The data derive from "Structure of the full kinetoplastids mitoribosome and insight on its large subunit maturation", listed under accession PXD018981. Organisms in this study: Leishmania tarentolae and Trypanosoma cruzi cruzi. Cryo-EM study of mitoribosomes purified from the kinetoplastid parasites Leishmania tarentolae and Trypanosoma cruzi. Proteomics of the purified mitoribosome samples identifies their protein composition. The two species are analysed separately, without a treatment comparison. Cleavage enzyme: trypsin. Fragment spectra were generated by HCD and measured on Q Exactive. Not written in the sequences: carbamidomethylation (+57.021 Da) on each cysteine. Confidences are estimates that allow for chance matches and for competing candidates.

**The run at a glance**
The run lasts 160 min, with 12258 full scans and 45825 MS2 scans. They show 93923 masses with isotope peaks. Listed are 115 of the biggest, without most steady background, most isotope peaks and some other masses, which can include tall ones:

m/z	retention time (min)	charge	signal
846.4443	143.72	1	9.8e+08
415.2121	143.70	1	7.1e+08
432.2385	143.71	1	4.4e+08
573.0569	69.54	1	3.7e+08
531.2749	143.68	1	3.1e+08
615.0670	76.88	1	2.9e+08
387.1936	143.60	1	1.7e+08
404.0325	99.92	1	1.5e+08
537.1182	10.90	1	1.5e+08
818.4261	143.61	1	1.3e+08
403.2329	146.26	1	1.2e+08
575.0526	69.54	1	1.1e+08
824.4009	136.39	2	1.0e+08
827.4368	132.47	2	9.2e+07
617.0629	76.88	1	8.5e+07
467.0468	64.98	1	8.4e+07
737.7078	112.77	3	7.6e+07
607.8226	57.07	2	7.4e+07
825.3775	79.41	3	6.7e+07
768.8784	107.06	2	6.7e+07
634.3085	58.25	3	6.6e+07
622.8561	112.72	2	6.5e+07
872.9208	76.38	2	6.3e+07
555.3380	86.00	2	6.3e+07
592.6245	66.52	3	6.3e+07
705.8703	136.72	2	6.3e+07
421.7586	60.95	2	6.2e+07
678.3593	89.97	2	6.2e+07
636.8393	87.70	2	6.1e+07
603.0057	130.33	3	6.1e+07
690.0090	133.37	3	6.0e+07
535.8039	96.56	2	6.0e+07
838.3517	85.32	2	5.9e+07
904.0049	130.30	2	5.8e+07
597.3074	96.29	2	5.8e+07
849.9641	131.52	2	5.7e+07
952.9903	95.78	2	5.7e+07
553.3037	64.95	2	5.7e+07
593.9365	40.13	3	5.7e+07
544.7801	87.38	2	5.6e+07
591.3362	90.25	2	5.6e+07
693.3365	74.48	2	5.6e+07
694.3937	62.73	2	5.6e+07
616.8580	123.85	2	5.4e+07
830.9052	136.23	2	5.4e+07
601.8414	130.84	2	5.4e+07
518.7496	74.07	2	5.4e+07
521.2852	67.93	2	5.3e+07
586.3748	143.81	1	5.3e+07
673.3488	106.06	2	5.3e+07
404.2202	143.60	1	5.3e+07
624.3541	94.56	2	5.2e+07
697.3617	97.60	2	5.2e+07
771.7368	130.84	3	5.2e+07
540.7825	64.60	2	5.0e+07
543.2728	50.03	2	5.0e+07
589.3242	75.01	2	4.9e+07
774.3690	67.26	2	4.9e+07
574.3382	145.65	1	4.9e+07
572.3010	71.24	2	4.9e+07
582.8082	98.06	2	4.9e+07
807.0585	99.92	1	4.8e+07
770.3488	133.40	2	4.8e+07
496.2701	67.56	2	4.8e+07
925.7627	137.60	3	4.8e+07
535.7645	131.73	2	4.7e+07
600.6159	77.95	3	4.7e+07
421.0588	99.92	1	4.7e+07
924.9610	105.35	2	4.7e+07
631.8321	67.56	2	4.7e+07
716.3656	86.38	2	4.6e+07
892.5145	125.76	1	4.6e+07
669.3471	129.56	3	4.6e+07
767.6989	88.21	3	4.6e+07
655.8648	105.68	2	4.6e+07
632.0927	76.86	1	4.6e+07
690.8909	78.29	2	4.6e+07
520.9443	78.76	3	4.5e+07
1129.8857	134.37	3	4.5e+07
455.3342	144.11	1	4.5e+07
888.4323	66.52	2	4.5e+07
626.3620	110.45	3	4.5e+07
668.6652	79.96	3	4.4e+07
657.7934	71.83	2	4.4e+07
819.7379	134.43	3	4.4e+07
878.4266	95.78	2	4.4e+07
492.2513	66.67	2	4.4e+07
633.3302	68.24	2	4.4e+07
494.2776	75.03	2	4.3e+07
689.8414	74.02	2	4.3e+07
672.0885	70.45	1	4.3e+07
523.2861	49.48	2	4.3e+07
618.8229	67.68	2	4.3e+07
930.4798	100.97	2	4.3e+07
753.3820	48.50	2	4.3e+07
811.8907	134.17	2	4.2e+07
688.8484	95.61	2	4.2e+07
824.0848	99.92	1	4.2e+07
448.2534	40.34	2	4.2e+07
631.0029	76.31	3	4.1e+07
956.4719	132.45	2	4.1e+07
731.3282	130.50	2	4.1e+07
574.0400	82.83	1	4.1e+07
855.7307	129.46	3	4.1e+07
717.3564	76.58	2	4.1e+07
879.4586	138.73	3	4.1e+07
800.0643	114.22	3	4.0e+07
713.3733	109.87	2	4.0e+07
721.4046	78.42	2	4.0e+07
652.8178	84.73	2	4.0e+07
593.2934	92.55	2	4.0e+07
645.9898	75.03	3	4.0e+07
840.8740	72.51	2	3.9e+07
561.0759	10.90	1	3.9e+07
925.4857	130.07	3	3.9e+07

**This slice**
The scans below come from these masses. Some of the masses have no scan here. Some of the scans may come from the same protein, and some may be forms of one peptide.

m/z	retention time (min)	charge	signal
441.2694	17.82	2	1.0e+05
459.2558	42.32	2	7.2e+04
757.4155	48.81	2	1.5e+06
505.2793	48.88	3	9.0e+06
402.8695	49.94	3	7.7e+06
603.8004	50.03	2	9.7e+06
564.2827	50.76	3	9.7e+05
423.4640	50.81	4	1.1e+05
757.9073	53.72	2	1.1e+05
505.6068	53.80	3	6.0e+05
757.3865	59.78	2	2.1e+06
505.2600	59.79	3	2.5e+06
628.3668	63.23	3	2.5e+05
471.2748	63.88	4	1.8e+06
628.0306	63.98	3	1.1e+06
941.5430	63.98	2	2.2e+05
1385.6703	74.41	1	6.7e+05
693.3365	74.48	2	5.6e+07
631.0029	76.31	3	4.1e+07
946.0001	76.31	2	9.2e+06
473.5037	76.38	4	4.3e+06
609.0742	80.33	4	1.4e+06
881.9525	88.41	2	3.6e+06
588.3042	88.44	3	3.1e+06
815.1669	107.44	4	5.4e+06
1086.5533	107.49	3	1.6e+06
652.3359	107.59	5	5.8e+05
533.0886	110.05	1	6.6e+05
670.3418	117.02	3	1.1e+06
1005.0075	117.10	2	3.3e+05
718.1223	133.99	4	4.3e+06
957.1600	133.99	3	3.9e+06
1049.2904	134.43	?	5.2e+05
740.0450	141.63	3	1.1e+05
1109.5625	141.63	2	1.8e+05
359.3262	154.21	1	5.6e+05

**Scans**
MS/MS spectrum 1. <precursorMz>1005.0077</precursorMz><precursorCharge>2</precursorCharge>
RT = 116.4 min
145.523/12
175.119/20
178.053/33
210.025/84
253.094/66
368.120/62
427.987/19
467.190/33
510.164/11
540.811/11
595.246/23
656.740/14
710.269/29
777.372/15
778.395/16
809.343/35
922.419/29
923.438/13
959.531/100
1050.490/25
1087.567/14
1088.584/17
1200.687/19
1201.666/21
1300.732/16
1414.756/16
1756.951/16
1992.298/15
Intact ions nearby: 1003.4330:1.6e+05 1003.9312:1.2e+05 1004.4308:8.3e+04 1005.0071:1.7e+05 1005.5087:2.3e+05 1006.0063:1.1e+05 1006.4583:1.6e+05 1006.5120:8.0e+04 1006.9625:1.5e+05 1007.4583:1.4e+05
Peptide matches:
  DHDVQDVLQPPNLVTYR 99%
Protein: Uncharacterized protein (LtaPh_2005600, A0A640KEI6)
Annotated peaks: y1 = 175.12 | y8 = 959.53 | y10 = 1200.69 | y12 = 1414.76 | y15 = 1756.95 | b2 = 253.09 | b3 = 368.12 | b4 = 467.19 | b5 = 595.25 | b6 = 710.27 | b7 = 809.34 | b8 = 922.42 | b9 = 1050.49 | b14-NH3^2 = 777.37

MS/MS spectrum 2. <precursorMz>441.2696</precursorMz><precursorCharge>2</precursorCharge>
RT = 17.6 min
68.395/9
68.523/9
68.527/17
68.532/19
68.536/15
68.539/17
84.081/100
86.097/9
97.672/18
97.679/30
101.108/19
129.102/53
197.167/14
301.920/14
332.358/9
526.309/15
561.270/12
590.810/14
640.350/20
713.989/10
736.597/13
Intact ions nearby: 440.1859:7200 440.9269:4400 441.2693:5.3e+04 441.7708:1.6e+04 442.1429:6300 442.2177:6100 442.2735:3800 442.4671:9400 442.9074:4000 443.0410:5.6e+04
Peptide matches:
  KLNHTLR 90%
Protein: Uncharacterized protein (LtaPh_2005600, A0A640KEI6)
Annotated peaks: y4 = 526.31 | y5 = 640.35 | a1 = 101.11 | imm K-NH3 = 84.08 | imm L/I = 86.10

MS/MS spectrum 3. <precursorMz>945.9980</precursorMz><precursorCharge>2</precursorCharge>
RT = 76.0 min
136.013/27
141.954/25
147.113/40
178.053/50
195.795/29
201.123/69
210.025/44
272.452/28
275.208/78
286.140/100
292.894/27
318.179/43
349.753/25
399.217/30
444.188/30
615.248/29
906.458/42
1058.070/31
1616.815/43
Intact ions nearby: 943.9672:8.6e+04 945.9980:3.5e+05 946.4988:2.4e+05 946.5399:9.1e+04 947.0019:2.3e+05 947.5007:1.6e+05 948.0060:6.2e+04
Peptide matches:
  DLGLSYTRPLQENEKK 90%
Protein: Uncharacterized protein (LtaPh_2005600, A0A640KEI6)
Annotated peaks: y1 = 147.11 | y2 = 275.21 | b3 = 286.14 | b4 = 399.22 | b8 = 906.46 | b14 = 1616.82 | a2 = 201.12

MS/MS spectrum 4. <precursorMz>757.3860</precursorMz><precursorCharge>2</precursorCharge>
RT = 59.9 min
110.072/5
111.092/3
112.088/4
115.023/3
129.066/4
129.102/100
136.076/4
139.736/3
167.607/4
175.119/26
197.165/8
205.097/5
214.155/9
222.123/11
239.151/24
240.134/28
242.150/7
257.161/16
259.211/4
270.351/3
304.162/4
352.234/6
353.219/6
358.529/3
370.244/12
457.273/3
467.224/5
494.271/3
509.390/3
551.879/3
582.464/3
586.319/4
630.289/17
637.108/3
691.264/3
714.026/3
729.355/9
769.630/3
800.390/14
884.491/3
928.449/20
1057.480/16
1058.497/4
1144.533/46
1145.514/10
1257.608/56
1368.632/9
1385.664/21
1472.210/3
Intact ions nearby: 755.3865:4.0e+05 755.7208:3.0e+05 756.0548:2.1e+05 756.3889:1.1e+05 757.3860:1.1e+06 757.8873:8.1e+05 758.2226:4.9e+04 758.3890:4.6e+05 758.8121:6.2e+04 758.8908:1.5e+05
Peptide matches:
  KQLSEQAVYYER 99%
Protein: Uncharacterized protein (LtaPh_2005600, A0A640KEI6)
Annotated peaks: y1 = 175.12 | y2 = 304.16 | y3 = 467.22 | y4 = 630.29 | y5 = 729.36 | y6 = 800.39 | y7 = 928.45 | y8 = 1057.48 | y9 = 1144.53 | y10 = 1257.61 | y11 = 1385.66 | b2 = 257.16 | b3 = 370.24 | b4 = 457.27 | b5 = 586.32 | b8 = 884.49 | y11-NH3 = 1368.63 | b2-H2O = 239.15 | b2-NH3 = 240.13 | b3-H2O = 352.23 | b3-NH3 = 353.22 | internal QL-CO = 214.16 | internal QL = 242.15 | imm R-NH3 = 112.09 | imm Y = 136.08

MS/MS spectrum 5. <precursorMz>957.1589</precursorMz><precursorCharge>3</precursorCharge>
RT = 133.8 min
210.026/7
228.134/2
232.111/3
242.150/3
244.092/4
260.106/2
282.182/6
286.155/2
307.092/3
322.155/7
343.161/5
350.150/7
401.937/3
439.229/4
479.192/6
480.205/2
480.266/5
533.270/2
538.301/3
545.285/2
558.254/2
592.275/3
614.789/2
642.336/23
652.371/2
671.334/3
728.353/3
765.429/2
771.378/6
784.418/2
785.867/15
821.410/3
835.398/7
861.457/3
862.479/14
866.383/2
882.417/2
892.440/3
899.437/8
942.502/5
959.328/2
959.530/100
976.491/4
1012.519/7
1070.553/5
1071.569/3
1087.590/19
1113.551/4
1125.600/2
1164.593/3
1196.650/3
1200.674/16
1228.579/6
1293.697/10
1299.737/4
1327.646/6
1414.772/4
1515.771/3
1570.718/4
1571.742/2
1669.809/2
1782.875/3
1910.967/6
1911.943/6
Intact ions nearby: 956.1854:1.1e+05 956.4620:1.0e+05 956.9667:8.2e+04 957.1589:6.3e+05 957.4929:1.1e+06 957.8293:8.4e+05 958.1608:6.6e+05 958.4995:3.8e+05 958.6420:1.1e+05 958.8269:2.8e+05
Against scan 1, this peptide measures about 860.45 Da heavier. The peaks in common include that scan's y8, y10 and y12. Moved by the same mass: that scan's b2 to 1113.55 (b8 here), b3 to 1228.58 (b9 here), b4 to 1327.65 (b10 here), b6 to 1570.72 (b12 here), b7 to 1669.81 (b13 here).
Peptide matches:
  YWEILRDHDVQDVLQPPNLVTYR 99%
Protein: Uncharacterized protein (LtaPh_2005600, A0A640KEI6)
Annotated peaks: y3 = 439.23 | y4 = 538.30 | y6 = 765.43 | y7 = 862.48 | y8 = 959.53 | y8^2 = 480.27 | y9 = 1087.59 | y10 = 1200.67 | y11 = 1299.74 | y12 = 1414.77 | b2 = 350.15 | b3 = 479.19 | b4 = 592.28 | b6 = 861.46 | b7 = 976.49 | b8 = 1113.55 | b9 = 1228.58 | b9^2 = 614.79 | b10 = 1327.65 | b11^2 = 728.35 | b12 = 1570.72 | b12^2 = 785.87 | b13 = 1669.81 | b13^2 = 835.40 | b14 = 1782.88 | b15 = 1910.97 | y8-NH3 = 942.50 | y9-NH3 = 1070.55 | a2 = 322.16 | internal VQ = 228.13 | internal LQ = 242.15 | internal QD = 244.09 | internal DVQ = 343.16

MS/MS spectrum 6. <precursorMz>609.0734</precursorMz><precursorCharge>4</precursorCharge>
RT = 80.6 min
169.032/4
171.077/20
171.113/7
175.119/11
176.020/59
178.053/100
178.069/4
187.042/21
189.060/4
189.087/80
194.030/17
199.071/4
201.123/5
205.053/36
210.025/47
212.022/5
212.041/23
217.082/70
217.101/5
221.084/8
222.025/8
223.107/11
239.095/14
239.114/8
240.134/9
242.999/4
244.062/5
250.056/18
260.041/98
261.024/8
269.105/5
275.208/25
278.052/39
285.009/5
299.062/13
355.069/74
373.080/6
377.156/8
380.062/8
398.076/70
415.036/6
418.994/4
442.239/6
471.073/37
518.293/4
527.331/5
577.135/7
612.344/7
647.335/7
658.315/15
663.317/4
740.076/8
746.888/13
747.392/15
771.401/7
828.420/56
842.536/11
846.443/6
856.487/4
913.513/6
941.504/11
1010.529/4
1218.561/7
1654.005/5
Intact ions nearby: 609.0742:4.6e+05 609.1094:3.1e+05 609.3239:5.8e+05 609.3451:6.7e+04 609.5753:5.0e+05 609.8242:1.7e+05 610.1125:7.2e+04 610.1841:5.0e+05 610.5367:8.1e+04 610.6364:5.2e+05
Relative to scan 3, this peptide measures about 542.28 Da heavier. Shared peaks include that scan's y2. Shifted by that mass: scan 3's b3 to 828.42 (b8 here), b4 to 941.50 (b9 here).
Peptide matches:
  SEVARDLGLSYTRPLQENEKK 90%
Protein: Uncharacterized protein (LtaPh_2005600, A0A640KEI6)
Annotated peaks: y2 = 275.21 | y4 = 518.29 | y5 = 647.34 | y12^2 = 746.89 | b2 = 217.08 | b6 = 658.32 | b7 = 771.40 | b8 = 828.42 | b9 = 941.50 | b2-H2O = 199.07 | b10-H2O = 1010.53 | a2 = 189.09 | a9 = 913.51 | internal VARD = 442.24 | y12^2 iso1 = 747.39

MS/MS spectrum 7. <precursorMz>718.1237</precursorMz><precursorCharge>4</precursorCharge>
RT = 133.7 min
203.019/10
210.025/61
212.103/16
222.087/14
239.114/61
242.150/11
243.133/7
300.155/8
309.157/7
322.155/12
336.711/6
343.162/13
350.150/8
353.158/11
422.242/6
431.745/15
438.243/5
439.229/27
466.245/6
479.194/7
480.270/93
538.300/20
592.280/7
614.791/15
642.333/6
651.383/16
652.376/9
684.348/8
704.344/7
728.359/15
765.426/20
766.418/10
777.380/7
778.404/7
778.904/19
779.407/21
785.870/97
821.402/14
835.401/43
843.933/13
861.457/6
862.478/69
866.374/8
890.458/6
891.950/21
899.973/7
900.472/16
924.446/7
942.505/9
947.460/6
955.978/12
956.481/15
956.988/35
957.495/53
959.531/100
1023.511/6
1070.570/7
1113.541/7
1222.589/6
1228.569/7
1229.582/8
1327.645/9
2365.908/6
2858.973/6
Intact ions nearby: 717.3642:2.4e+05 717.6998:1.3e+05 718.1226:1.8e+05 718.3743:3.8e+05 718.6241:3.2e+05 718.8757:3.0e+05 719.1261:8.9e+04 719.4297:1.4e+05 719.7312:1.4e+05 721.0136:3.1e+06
The same neutral mass as scan 5, in a different charge state and at about the same time. Shared peaks include scan 5's b12^2, b13^2, y3, y4, y6, y7, y8 and y8^2.
Peptide matches:
  YWEILRDHDVQDVLQPPNLVTYR 99%
Protein: Uncharacterized protein (LtaPh_2005600, A0A640KEI6)
Annotated peaks: y3 = 439.23 | y4 = 538.30 | y5 = 651.38 | y6 = 765.43 | y7 = 862.48 | y7^2 = 431.75 | y8 = 959.53 | y8^2 = 480.27 | b2 = 350.15 | b3 = 479.19 | b4 = 592.28 | b6 = 861.46 | b8 = 1113.54 | b9 = 1228.57 | b9^2 = 614.79 | b10 = 1327.65 | b11^2 = 728.36 | b12^2 = 785.87 | b13^2 = 835.40 | b14^2 = 891.95 | b15^2 = 955.98 | y8-NH3 = 942.51 | y9-NH3 = 1070.57 | b15-NH3^2 = 947.46 | a2 = 322.16 | internal PN = 212.10 | internal LQ = 242.15 | internal EI = 243.13 | internal PPN = 309.16 | internal DVQ = 343.16 | internal PPNL = 422.24 | b15^2 iso1 = 956.48 | b15^2 iso2 = 956.99 | b15^2 iso3 = 957.50 | b9 iso1 = 1229.58

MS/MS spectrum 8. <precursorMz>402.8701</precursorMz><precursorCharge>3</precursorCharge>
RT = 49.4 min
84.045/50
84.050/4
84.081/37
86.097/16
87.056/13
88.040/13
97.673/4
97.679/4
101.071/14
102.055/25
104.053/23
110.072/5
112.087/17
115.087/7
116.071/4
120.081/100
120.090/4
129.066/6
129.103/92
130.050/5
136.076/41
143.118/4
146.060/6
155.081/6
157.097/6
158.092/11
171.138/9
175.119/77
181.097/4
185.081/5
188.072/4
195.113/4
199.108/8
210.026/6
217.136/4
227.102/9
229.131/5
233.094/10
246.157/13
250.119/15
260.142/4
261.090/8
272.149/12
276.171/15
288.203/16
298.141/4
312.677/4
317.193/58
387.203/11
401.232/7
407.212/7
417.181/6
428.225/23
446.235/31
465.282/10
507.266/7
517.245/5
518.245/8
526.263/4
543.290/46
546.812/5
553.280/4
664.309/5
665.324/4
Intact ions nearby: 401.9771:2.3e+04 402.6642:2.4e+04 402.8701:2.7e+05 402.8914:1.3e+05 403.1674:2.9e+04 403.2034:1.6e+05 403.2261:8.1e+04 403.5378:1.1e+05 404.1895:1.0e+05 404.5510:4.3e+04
Peptide matches:
  FKMEQPEAAR 99%
Protein: Uncharacterized protein (LtaPh_2005600, A0A640KEI6)
Annotated peaks: y1 = 175.12 | y2 = 246.16 | y3 = 317.19 | y4 = 446.24 | y5 = 543.29 | y5^2 = 272.15 | b2 = 276.17 | b3 = 407.21 | b5 = 664.31 | y1-NH3 = 158.09 | y2-NH3 = 229.13 | y4-H2O = 428.23 | y5-NH3 = 526.26 | b4-H2O = 518.25 | internal PE-CO = 199.11 | internal PE = 227.10 | internal ME-CO = 233.09 | internal KM = 260.14 | internal ME = 261.09 | internal PEA = 298.14 | internal KMEQ = 517.25 | imm E-H2O = 84.05 | imm K-NH3 = 84.08 | imm Q = 101.07 | imm E = 102.06 | imm M = 104.05 | imm R-NH3 = 112.09 | imm F = 120.08

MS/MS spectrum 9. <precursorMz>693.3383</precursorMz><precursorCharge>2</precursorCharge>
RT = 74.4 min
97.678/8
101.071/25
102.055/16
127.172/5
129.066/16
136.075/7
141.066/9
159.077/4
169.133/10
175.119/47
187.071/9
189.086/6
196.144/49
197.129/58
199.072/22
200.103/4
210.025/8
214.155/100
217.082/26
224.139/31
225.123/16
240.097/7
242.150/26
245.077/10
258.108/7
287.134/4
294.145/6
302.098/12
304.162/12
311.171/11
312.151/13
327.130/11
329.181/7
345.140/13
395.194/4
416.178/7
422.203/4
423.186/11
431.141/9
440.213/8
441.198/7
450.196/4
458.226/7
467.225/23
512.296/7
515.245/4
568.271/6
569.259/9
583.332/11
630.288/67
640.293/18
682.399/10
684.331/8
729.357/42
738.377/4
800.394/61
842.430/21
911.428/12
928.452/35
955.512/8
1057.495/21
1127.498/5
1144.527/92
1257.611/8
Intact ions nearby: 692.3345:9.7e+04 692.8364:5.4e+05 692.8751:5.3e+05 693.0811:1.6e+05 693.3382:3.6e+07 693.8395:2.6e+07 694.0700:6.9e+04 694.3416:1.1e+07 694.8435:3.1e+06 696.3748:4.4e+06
Against scan 4, this peptide measures about 128.10 Da lighter. The peaks in common include that scan's y3, y4, y5, y6, y7, y8, y9 and y10. Shifted by that mass: that scan's b3 to 242.15 (b2 here), b4 to 329.18 (b3 here), b5 to 458.23 (b4 here).
Peptide matches:
  QLSEQAVYYER 99%
Protein: Uncharacterized protein (LtaPh_2005600, A0A640KEI6)
Annotated peaks: y1 = 175.12 | y2 = 304.16 | y3 = 467.23 | y4 = 630.29 | y5 = 729.36 | y6 = 800.39 | y7 = 928.45 | y8 = 1057.50 | y9 = 1144.53 | y10 = 1257.61 | b2 = 242.15 | b3 = 329.18 | b4 = 458.23 | y2-NH3 = 287.13 | y3-NH3 = 450.20 | y7-NH3 = 911.43 | y9-NH3 = 1127.50 | b2-H2O = 224.14 | b2-NH3 = 225.12 | b3-H2O = 311.17 | b3-NH3 = 312.15 | b4-H2O = 440.21 | b4-NH3 = 441.20 | b5-H2O = 568.27 | b5-NH3 = 569.26 | b6-NH3 = 640.29 | b7-H2O = 738.38 | a1 = 101.07 | a2 = 214.16 | precursor-H2O^2 = 684.33 | internal SE-CO = 189.09 | internal SE-H2O = 199.07 | internal QA = 200.10 | internal SE = 217.08 | internal EQ-H2O = 240.10 | internal EQ = 258.11 | internal SEQ-H2O = 327.13 | internal SEQ = 345.14 | internal SEQA = 416.18 | imm E = 102.06 | imm Y = 136.08

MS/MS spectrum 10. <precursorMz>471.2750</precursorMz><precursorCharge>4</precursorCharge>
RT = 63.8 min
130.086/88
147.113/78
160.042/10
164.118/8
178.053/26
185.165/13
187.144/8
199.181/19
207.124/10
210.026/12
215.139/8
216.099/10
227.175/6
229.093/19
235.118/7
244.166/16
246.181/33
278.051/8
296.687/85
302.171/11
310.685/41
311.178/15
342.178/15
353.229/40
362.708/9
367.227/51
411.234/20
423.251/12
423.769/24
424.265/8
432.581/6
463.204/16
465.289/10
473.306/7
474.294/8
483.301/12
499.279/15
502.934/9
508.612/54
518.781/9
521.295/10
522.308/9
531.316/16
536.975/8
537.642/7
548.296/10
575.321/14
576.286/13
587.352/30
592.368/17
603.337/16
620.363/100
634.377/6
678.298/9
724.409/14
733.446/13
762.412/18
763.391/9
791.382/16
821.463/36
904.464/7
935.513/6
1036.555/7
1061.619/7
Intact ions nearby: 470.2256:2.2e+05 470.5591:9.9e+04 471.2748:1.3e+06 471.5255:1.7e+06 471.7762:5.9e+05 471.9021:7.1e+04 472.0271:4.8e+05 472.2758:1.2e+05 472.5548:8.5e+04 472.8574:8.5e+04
Peptide matches:
  VLRNHLLTNPHNNIVK 99%
Protein: Uncharacterized protein (LtaPh_2005600, A0A640KEI6)
Annotated peaks: y1 = 147.11 | y2 = 246.18 | y4 = 473.31 | y5 = 587.35 | y6 = 724.41 | y6^2 = 362.71 | y7 = 821.46 | y7^2 = 411.23 | y8 = 935.51 | y9 = 1036.56 | y9^2 = 518.78 | y10^2 = 575.32 | b4 = 483.30 | b5 = 620.36 | b5^2 = 310.69 | b6 = 733.45 | b6^2 = 367.23 | b7^2 = 423.77 | b8^2 = 474.29 | b9 = 1061.62 | b9^2 = 531.32 | b11^3 = 432.58 | b13^2 = 762.41 | b13^3 = 508.61 | y1-NH3 = 130.09 | b4-H2O = 465.29 | b5-NH3 = 603.34 | b5-NH3^2 = 302.17 | b9-H2O^2 = 522.31 | a2 = 185.17 | a5 = 592.37 | internal LT-CO = 187.14 | internal LL-CO = 199.18 | internal PH-CO = 207.12 | internal LT = 215.14 | internal TN = 216.10 | internal LL = 227.18 | internal NN = 229.09 | internal PH = 235.12 | internal NNI = 342.18 | internal NPHN = 463.20 | internal LRNH = 521.30 | internal PHNNI = 576.29

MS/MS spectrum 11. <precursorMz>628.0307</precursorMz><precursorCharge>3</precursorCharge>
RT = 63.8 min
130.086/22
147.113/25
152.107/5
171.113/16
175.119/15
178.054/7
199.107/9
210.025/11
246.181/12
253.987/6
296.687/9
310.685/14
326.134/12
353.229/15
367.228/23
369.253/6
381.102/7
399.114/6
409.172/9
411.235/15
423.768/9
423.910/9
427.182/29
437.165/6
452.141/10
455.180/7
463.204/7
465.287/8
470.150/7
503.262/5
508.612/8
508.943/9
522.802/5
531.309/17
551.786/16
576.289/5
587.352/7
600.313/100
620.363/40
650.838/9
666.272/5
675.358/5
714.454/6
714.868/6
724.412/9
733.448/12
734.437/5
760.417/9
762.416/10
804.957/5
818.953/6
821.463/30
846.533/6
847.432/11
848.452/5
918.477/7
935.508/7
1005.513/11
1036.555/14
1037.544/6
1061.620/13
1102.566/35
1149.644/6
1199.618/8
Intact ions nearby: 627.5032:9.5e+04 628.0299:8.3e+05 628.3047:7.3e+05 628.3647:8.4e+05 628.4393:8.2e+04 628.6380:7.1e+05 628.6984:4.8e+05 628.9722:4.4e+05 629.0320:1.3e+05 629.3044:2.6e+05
The same neutral mass as scan 10, in a different charge state and at about the same time. Shared peaks include scan 10's y1, y2, y5, y6, y7, y7^2, y8 and y9.
Peptide matches:
  VLRNHLLTNPHNNIVK 99%
Protein: Uncharacterized protein (LtaPh_2005600, A0A640KEI6)
Annotated peaks: y1 = 147.11 | y2 = 246.18 | y5 = 587.35 | y6 = 724.41 | y7 = 821.46 | y7^2 = 411.24 | y8 = 935.51 | y9 = 1036.56 | y10 = 1149.64 | b5 = 620.36 | b5^2 = 310.69 | b6 = 733.45 | b6^2 = 367.23 | b7 = 846.53 | b7^2 = 423.77 | b9 = 1061.62 | b9^2 = 531.31 | b13^2 = 762.42 | b14^2 = 818.95 | y1-NH3 = 130.09 | y8-NH3 = 918.48 | b9-NH3^2 = 522.80 | internal NPHN = 463.20 | internal PHNNI = 576.29 | internal PHNNIV = 675.36

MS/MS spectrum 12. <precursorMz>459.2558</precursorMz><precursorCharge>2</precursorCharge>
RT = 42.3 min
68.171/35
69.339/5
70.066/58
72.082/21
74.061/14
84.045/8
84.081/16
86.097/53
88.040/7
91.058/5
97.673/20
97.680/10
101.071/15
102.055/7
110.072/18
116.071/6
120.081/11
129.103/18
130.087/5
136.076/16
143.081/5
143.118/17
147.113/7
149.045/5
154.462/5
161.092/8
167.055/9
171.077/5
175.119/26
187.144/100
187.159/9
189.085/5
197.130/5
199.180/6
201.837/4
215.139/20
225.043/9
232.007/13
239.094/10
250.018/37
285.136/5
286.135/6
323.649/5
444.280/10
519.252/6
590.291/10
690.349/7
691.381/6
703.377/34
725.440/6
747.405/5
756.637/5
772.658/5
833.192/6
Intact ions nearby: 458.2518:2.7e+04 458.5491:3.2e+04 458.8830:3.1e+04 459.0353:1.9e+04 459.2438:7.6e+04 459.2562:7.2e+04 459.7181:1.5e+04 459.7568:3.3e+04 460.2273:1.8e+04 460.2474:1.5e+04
Peptide matches:
  TILANTER 75%
Protein: Uncharacterized protein (LtaPh_2005600, A0A640KEI6), if the peptide is right
Annotated peaks: y1 = 175.12 | y4 = 519.25 | y5 = 590.29 | y6 = 703.38 | b2 = 215.14 | b2-H2O = 197.13 | a1 = 74.06 | a2 = 187.14 | imm E-H2O = 84.05 | imm L/I = 86.10 | imm E = 102.06

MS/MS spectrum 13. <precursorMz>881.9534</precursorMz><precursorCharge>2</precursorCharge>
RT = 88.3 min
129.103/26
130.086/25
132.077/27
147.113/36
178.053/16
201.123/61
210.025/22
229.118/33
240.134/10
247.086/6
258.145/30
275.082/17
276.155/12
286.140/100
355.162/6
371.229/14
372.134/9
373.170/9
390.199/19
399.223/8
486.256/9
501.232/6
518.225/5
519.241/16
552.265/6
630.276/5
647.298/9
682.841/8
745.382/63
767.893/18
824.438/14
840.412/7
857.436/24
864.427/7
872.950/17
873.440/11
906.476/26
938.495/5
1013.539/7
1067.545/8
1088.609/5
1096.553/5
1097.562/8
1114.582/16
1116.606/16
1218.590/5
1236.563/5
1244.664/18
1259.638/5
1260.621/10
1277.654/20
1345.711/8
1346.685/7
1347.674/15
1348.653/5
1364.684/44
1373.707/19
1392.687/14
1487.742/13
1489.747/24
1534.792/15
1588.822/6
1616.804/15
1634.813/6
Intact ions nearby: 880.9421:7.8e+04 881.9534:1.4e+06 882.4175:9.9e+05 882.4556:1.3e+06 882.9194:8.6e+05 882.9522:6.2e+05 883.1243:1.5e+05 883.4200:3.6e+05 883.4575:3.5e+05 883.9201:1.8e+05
Against scan 3, this peptide measures about 128.09 Da lighter. The peaks in common include that scan's b3, b4, b8, b14 and y1.
Peptide matches:
  DLGLSYTRPLQENEK 99%
Protein: Uncharacterized protein (LtaPh_2005600, A0A640KEI6)
Annotated peaks: y1 = 147.11 | y2 = 276.16 | y3 = 390.20 | y4 = 519.24 | y5 = 647.30 | y7 = 857.44 | y8 = 1013.54 | y9 = 1114.58 | y10 = 1277.65 | y11 = 1364.68 | y11^2 = 682.84 | y13 = 1534.79 | y13^2 = 767.89 | y14^2 = 824.44 | b2 = 229.12 | b3 = 286.14 | b4 = 399.22 | b5 = 486.26 | b8 = 906.48 | b10 = 1116.61 | b11 = 1244.66 | b12 = 1373.71 | b13 = 1487.74 | b14 = 1616.80 | y1-H2O = 129.10 | y1-NH3 = 130.09 | y3-NH3 = 373.17 | y4-H2O = 501.23 | y5-NH3 = 630.28 | y7-NH3 = 840.41 | y9-NH3 = 1097.56 | y10-H2O = 1259.64 | y10-NH3 = 1260.62 | y11-H2O = 1346.69 | y11-NH3 = 1347.67 | a2 = 201.12 | a3 = 258.15 | a4 = 371.23 | a10 = 1088.61 | a12 = 1345.71 | precursor-H2O^2 = 872.95 | precursor-NH3^2 = 873.44

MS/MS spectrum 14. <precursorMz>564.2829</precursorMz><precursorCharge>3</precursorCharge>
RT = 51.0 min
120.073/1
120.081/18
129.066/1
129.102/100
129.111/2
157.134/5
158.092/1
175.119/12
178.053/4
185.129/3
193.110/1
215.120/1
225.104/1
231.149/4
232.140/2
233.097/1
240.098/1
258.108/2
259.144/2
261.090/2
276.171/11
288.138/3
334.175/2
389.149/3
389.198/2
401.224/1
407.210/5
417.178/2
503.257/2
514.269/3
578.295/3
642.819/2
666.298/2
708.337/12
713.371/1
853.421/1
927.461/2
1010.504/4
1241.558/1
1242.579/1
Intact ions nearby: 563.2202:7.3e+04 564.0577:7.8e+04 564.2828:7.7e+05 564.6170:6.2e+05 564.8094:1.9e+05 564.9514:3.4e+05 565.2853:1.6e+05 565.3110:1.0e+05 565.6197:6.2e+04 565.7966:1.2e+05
Relative to scan 8, the neutral mass is about 484.24 Da heavier. The peaks in common include scan 8's b2, b3 and y1. Shifted by that mass, divided by the ion's charge: scan 8's y5^2 to 514.27 (y9^2 here).
Peptide matches:
  FKMEQPEAARAQER 99%
Protein: Uncharacterized protein (LtaPh_2005600, A0A640KEI6)
Annotated peaks: y1 = 175.12 | y4 = 503.26 | y7^2 = 401.22 | y9^2 = 514.27 | y10^2 = 578.30 | y11^2 = 642.82 | y12^2 = 708.34 | b2 = 276.17 | b3 = 407.21 | y1-NH3 = 158.09 | y6-NH3 = 713.37 | y9-NH3 = 1010.50 | b2-NH3 = 259.14 | b3-H2O = 389.20 | b11-NH3 = 1242.58 | internal MEQ = 389.15 | imm F = 120.08

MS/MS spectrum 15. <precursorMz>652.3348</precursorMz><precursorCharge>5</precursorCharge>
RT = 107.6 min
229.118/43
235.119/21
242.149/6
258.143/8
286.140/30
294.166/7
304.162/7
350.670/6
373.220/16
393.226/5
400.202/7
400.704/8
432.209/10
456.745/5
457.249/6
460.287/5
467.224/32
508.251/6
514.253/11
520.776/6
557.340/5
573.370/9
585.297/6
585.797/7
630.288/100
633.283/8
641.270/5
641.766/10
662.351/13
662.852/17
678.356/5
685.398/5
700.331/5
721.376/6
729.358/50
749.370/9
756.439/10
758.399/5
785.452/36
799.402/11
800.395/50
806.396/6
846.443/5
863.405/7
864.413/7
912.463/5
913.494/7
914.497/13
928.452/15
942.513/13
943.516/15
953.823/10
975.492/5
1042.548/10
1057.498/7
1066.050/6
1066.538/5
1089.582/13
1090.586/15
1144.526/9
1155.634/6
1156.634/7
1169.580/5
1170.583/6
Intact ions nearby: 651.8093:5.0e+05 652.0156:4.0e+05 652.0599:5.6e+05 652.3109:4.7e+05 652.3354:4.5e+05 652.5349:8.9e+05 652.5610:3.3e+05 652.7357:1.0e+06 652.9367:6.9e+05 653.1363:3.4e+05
Compared with scan 4, this peptide measures about 1743.88 Da heavier. Shared peaks include scan 4's y2, y3, y4, y5, y6, y7, y8 and y9.
Peptide matches:
  DLGLSYTRPLQENEKKQLSEQAVYYER 90%
Protein: Uncharacterized protein (LtaPh_2005600, A0A640KEI6)
Annotated peaks: y2 = 304.16 | y3 = 467.22 | y4 = 630.29 | y5 = 729.36 | y6 = 800.40 | y6^2 = 400.70 | y7 = 928.45 | y8 = 1057.50 | y9 = 1144.53 | y23^3 = 953.82 | b2 = 229.12 | b3 = 286.14 | b12-H2O^2 = 678.36 | a3 = 258.14 | internal LQ = 242.15 | internal SYTR = 508.25
Apparently also in the isolation window: YRGHWVLQEPDIAITR/3 at m/z 652.02, with y4 = 460.29 | b4 = 514.25 | y5 = 573.37 | b5 = 700.33 | y7 = 785.45 | b6 = 799.40 | y8 = 914.50 | y9 = 1042.55 | y10 = 1155.63 | b9 = 1169.58

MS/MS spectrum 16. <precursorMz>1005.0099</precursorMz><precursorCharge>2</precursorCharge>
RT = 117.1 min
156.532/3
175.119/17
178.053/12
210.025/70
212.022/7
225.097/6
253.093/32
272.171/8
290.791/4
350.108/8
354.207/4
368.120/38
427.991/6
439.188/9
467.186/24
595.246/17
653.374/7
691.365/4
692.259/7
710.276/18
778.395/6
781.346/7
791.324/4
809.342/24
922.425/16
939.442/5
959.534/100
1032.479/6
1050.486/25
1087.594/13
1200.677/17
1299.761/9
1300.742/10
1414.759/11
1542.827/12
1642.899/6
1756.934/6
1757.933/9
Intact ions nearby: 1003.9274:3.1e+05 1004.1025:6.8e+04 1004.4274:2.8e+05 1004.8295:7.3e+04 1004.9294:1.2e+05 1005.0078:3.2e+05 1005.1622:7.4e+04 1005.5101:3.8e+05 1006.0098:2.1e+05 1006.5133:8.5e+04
The same precursor as scan 1. The peaks in common include scan 1's b7, b8, b9, y1, y8, y10, y12 and y15.
Peptide matches:
  DHDVQDVLQPPNLVTYR 99%
Protein: Uncharacterized protein (LtaPh_2005600, A0A640KEI6)
Annotated peaks: y1 = 175.12 | y8 = 959.53 | y9 = 1087.59 | y10 = 1200.68 | y11 = 1299.76 | y12 = 1414.76 | y13 = 1542.83 | y15 = 1756.93 | b2 = 253.09 | b3 = 368.12 | b4 = 467.19 | b5 = 595.25 | b6 = 710.28 | b7 = 809.34 | b8 = 922.43 | b9 = 1050.49 | b3-H2O = 350.11 | b6-H2O = 692.26 | b7-H2O = 791.32 | b9-H2O = 1032.48 | a2 = 225.10 | a7 = 781.35 | y15 iso1 = 1757.93

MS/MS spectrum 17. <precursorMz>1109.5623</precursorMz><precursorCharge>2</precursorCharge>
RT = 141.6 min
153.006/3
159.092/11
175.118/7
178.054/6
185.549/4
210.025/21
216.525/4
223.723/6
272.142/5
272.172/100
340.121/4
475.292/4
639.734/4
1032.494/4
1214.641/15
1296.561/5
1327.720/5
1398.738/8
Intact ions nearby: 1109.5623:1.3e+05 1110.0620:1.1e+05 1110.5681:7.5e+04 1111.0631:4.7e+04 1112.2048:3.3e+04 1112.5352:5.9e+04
Peptide matches:
  YDWNAGLAISTQLADVLDPR 90%
Protein: Uncharacterized protein (LtaPh_2005600, A0A640KEI6)
Annotated peaks: y1 = 175.12 | y2 = 272.17 | y11 = 1214.64 | y12 = 1327.72 | imm W = 159.09

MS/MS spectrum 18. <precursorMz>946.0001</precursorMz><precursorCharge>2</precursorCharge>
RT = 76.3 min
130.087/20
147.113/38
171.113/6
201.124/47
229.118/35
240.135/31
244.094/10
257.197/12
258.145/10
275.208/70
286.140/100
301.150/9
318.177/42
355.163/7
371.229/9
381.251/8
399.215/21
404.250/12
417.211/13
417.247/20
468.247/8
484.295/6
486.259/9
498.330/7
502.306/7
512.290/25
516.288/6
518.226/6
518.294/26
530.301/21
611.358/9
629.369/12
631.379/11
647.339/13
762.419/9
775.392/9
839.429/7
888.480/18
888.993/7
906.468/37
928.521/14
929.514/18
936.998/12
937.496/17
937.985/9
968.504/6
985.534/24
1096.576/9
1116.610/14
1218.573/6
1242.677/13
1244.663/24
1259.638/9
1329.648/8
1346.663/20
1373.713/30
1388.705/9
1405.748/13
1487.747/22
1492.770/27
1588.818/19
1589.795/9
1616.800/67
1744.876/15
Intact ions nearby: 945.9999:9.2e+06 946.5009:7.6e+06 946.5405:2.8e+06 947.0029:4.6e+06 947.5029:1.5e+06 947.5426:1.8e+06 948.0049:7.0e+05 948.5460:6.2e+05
Same precursor as scan 3 and at about the same time. The peaks in common include that scan's b3, b8, b14, y1 and y2.
Peptide matches:
  DLGLSYTRPLQENEKK 99%
Protein: Uncharacterized protein (LtaPh_2005600, A0A640KEI6)
Annotated peaks: y1 = 147.11 | y2 = 275.21 | y3 = 404.25 | y4 = 518.29 | y5 = 647.34 | y6 = 775.39 | y7 = 888.48 | y8 = 985.53 | y10 = 1242.68 | y11 = 1405.75 | y12 = 1492.77 | b2 = 229.12 | b3 = 286.14 | b5 = 486.26 | b8 = 906.47 | b10 = 1116.61 | b11 = 1244.66 | b12 = 1373.71 | b13 = 1487.75 | b14 = 1616.80 | b15 = 1744.88 | y1-NH3 = 130.09 | y2-H2O = 257.20 | y8-NH3 = 968.50 | y11-NH3 = 1388.71 | y13-NH3 = 1588.82 | b5-H2O = 468.25 | a2 = 201.12 | a3 = 258.15 | precursor-H2O^2 = 937.00 | precursor-NH3^2 = 937.50 | internal LG = 171.11 | internal EN = 244.09 | internal LGLS = 371.23

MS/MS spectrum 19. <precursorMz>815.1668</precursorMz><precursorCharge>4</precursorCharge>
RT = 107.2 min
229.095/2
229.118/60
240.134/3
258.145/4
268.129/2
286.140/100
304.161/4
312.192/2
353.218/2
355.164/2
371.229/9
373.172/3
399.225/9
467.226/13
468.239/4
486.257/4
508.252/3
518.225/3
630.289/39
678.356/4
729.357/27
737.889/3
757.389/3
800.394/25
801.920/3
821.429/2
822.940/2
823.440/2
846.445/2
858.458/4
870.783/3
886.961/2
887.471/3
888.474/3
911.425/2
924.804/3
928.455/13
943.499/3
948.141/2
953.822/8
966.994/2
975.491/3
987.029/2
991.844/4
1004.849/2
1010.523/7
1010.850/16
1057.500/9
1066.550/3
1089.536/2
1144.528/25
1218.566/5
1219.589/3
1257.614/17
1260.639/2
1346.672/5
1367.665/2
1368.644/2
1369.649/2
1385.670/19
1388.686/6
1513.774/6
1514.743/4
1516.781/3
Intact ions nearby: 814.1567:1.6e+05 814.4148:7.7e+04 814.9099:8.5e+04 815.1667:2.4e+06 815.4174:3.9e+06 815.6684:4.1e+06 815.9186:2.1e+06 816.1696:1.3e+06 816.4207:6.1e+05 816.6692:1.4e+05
Same neutral mass as scan 15, in a different charge state and at about the same time. The peaks in common include that scan's y3, y4, y5, y6, y7, y8, y9 and y23^3.
Peptide matches:
  DLGLSYTRPLQENEKKQLSEQAVYYER 99%
Protein: Uncharacterized protein (LtaPh_2005600, A0A640KEI6)
Annotated peaks: y2 = 304.16 | y3 = 467.23 | y4 = 630.29 | y5 = 729.36 | y6 = 800.39 | y7 = 928.46 | y8 = 1057.50 | y9 = 1144.53 | y10 = 1257.61 | y11 = 1385.67 | y12 = 1513.77 | y12^2 = 757.39 | y13^2 = 821.43 | y22^3 = 924.80 | y23^3 = 953.82 | y25^3 = 1010.52 | b2 = 229.12 | b3 = 286.14 | b4 = 399.23 | b5 = 486.26 | y7-NH3 = 911.43 | y11-H2O = 1367.67 | y11-NH3 = 1368.64 | b3-H2O = 268.13 | b12-H2O^2 = 678.36 | a3 = 258.15 | a4 = 371.23 | internal SYTR = 508.25 | y25^3 iso1 = 1010.85 | y11-NH3 iso1 = 1369.65

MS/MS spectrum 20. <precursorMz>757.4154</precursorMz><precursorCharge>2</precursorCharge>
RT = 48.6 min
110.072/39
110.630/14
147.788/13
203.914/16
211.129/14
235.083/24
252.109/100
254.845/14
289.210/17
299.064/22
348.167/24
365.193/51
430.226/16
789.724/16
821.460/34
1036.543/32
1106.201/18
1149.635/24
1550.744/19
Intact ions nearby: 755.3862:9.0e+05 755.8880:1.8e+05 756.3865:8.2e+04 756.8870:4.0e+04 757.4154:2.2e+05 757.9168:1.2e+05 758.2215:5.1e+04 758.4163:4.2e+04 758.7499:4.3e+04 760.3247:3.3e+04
Compared with scan 11, this peptide measures about 368.25 Da lighter. The peaks in common include scan 11's y7, y9 and y10. Shifted by that mass: that scan's b5 to 252.11 (b2 here), b6 to 365.19 (b3 here).
Peptide matches:
  NHLLTNPHNNIVK 90%
Protein: Uncharacterized protein (LtaPh_2005600, A0A640KEI6)
Annotated peaks: y7 = 821.46 | y9 = 1036.54 | y10 = 1149.64 | b2 = 252.11 | b3 = 365.19 | b2-NH3 = 235.08 | b3-NH3 = 348.17 | imm H = 110.07

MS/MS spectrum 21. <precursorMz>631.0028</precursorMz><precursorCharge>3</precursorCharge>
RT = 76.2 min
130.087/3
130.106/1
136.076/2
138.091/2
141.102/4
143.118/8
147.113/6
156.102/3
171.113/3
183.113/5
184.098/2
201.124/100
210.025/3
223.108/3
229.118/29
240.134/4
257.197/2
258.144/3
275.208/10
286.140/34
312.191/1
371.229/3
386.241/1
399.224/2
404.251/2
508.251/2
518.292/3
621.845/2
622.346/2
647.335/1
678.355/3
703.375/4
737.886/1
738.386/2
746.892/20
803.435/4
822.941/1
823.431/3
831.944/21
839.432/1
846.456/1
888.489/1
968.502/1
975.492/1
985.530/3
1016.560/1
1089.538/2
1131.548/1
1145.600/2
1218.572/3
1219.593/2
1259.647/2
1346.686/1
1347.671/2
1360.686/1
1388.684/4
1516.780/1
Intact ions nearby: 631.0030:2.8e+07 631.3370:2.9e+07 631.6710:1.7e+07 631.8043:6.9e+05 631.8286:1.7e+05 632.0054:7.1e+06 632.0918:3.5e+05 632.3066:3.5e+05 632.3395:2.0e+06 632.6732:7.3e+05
Same neutral mass as scan 18, in a different charge state and at about the same time. Shared peaks include scan 18's b2, b3, y1, y2, y3, y4, y5 and y8.
Peptide matches:
  DLGLSYTRPLQENEKK 99%
Protein: Uncharacterized protein (LtaPh_2005600, A0A640KEI6)
Annotated peaks: y1 = 147.11 | y2 = 275.21 | y3 = 404.25 | y4 = 518.29 | y5 = 647.34 | y8 = 985.53 | y10^2 = 621.85 | y11^2 = 703.38 | y12^2 = 746.89 | y13^2 = 803.44 | y14^2 = 831.94 | b2 = 229.12 | b3 = 286.14 | b4 = 399.22 | y1-NH3 = 130.09 | y2-H2O = 257.20 | y3-H2O = 386.24 | y8-NH3 = 968.50 | y12-H2O^2 = 737.89 | y12-NH3^2 = 738.39 | y14-H2O^2 = 822.94 | y14-NH3^2 = 823.43 | b12-H2O^2 = 678.36 | a2 = 201.12 | a3 = 258.14 | a4 = 371.23 | internal LG-CO = 143.12 | internal LG = 171.11 | internal SYTR = 508.25 | imm Y = 136.08 | y10^2 iso1 = 622.35

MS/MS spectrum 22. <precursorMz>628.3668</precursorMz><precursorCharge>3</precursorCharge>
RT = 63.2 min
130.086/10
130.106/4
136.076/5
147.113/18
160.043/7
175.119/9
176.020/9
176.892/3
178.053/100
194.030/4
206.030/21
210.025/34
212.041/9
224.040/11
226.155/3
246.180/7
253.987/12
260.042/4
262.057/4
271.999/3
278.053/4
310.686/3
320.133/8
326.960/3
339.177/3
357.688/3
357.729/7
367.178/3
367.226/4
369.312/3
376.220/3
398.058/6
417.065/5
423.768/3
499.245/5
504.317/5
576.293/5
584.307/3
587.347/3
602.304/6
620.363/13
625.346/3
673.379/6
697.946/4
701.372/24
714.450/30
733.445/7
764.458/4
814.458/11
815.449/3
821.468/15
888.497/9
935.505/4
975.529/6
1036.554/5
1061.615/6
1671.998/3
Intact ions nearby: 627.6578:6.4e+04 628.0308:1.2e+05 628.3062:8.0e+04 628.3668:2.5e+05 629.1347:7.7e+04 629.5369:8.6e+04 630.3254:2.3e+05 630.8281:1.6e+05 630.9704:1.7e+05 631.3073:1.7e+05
Peptide matches:
  VLRNHLLTNPHNNIVK isolated at M+1 99%
Protein: Uncharacterized protein (LtaPh_2005600, A0A640KEI6)
Annotated peaks: y1 = 147.11 | y2 = 246.18 | y5 = 587.35 | y7 = 821.47 | y8 = 935.51 | y9 = 1036.55 | b5 = 620.36 | b5^2 = 310.69 | b6 = 733.45 | b6^2 = 367.23 | b7^2 = 423.77 | b9 = 1061.62 | y1-NH3 = 130.09

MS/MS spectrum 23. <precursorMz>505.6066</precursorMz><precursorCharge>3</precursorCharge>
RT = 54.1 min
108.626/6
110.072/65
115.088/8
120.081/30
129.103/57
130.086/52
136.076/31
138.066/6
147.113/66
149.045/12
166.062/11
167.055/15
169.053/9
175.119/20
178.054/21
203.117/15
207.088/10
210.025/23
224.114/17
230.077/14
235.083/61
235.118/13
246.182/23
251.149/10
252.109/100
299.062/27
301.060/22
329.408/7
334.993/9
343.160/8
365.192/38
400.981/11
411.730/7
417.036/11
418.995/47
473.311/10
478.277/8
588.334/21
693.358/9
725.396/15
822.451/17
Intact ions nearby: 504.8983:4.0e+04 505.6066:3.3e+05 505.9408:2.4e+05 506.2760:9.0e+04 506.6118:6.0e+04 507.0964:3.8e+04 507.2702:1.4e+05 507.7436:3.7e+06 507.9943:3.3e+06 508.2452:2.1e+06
Against scan 20, this peptide measures about 0.98 Da heavier. Shared peaks include scan 20's b2 and b3. Shifted by that mass: that scan's y7 to 822.45.
Peptide matches:
  NHLLTNPHN(deam)NIVK 90%
  NHLLTNPHNN(deam)IVK 10%
The peaks do not settle the modification site.
Protein: Uncharacterized protein (LtaPh_2005600, A0A640KEI6)
Annotated peaks under the best match: y1 = 147.11 | y2 = 246.18 | y4 = 473.31 | y5 = 588.33 | y6 = 725.40 | y7 = 822.45 | y7^2 = 411.73 | b2 = 252.11 | b3 = 365.19 | b4 = 478.28 | b6 = 693.36 | y1-H2O = 129.10 | y1-NH3 = 130.09 | b2-NH3 = 235.08 | a2 = 224.11 | internal N(deam)N = 230.08 | internal PH = 235.12 | internal HL = 251.15 | internal N(deam)NI = 343.16 | imm H = 110.07

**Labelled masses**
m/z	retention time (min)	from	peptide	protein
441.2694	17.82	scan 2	KLNHTLR	Uncharacterized protein (A0A640KEI6)
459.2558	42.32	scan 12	TILANTER (uncertain)	Uncharacterized protein (A0A640KEI6), if the peptide is right
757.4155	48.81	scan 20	NHLLTNPHNNIVK	Uncharacterized protein (A0A640KEI6)
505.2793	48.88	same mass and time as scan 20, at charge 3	NHLLTNPHNNIVK	Uncharacterized protein (A0A640KEI6)
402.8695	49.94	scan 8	FKMEQPEAAR	Uncharacterized protein (A0A640KEI6)
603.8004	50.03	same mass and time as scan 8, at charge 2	FKMEQPEAAR	Uncharacterized protein (A0A640KEI6)
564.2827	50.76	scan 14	FKMEQPEAARAQER	Uncharacterized protein (A0A640KEI6)
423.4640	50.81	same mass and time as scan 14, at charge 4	FKMEQPEAARAQER	Uncharacterized protein (A0A640KEI6)
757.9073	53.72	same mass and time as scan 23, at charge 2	NHLLTNPHN(deam)NIVK (site uncertain)	Uncharacterized protein (A0A640KEI6)
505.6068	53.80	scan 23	NHLLTNPHN(deam)NIVK (site uncertain)	Uncharacterized protein (A0A640KEI6)
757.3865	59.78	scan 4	KQLSEQAVYYER	Uncharacterized protein (A0A640KEI6)
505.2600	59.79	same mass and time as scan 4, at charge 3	KQLSEQAVYYER	Uncharacterized protein (A0A640KEI6)
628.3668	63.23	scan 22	VLRNHLLTNPHNNIVK isolated at M+1	Uncharacterized protein (A0A640KEI6)
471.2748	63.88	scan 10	VLRNHLLTNPHNNIVK	Uncharacterized protein (A0A640KEI6)
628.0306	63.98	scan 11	VLRNHLLTNPHNNIVK	Uncharacterized protein (A0A640KEI6)
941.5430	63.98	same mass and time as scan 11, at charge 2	VLRNHLLTNPHNNIVK	Uncharacterized protein (A0A640KEI6)
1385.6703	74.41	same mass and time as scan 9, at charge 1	QLSEQAVYYER	Uncharacterized protein (A0A640KEI6)
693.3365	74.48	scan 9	QLSEQAVYYER	Uncharacterized protein (A0A640KEI6)
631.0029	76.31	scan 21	DLGLSYTRPLQENEKK	Uncharacterized protein (A0A640KEI6)
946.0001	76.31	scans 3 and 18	DLGLSYTRPLQENEKK	Uncharacterized protein (A0A640KEI6)
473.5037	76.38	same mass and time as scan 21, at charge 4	DLGLSYTRPLQENEKK	Uncharacterized protein (A0A640KEI6)
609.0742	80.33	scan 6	SEVARDLGLSYTRPLQENEKK	Uncharacterized protein (A0A640KEI6)
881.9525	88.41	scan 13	DLGLSYTRPLQENEK	Uncharacterized protein (A0A640KEI6)
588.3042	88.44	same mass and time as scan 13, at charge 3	DLGLSYTRPLQENEK	Uncharacterized protein (A0A640KEI6)
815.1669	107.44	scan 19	DLGLSYTRPLQENEKKQLSEQAVYYER	Uncharacterized protein (A0A640KEI6)
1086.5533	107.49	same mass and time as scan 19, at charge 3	DLGLSYTRPLQENEKKQLSEQAVYYER	Uncharacterized protein (A0A640KEI6)
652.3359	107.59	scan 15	DLGLSYTRPLQENEKKQLSEQAVYYER	Uncharacterized protein (A0A640KEI6)
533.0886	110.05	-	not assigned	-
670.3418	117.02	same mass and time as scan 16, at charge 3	DHDVQDVLQPPNLVTYR	Uncharacterized protein (A0A640KEI6)
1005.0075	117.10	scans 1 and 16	DHDVQDVLQPPNLVTYR	Uncharacterized protein (A0A640KEI6)
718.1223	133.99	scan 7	YWEILRDHDVQDVLQPPNLVTYR	Uncharacterized protein (A0A640KEI6)
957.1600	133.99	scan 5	YWEILRDHDVQDVLQPPNLVTYR	Uncharacterized protein (A0A640KEI6)
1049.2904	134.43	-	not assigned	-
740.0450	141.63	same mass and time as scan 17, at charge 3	YDWNAGLAISTQLADVLDPR	Uncharacterized protein (A0A640KEI6)
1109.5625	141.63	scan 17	YDWNAGLAISTQLADVLDPR	Uncharacterized protein (A0A640KEI6)
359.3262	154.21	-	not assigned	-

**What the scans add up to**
- Scans 1, 2, 3, 4, 5, 6, 7, 8, 9, 10, 11, 13, 14, 15, 16, 17, 18, 19, 20, 21, 22 and 23: 14 peptides of Uncharacterized protein (LtaPh_2005600, A0A640KEI6). These scans cover residues 234-249, 258-264, 274-296, 303-322, 335-366 and 370-383 of its 429 residues. Scan 12 may belong here too.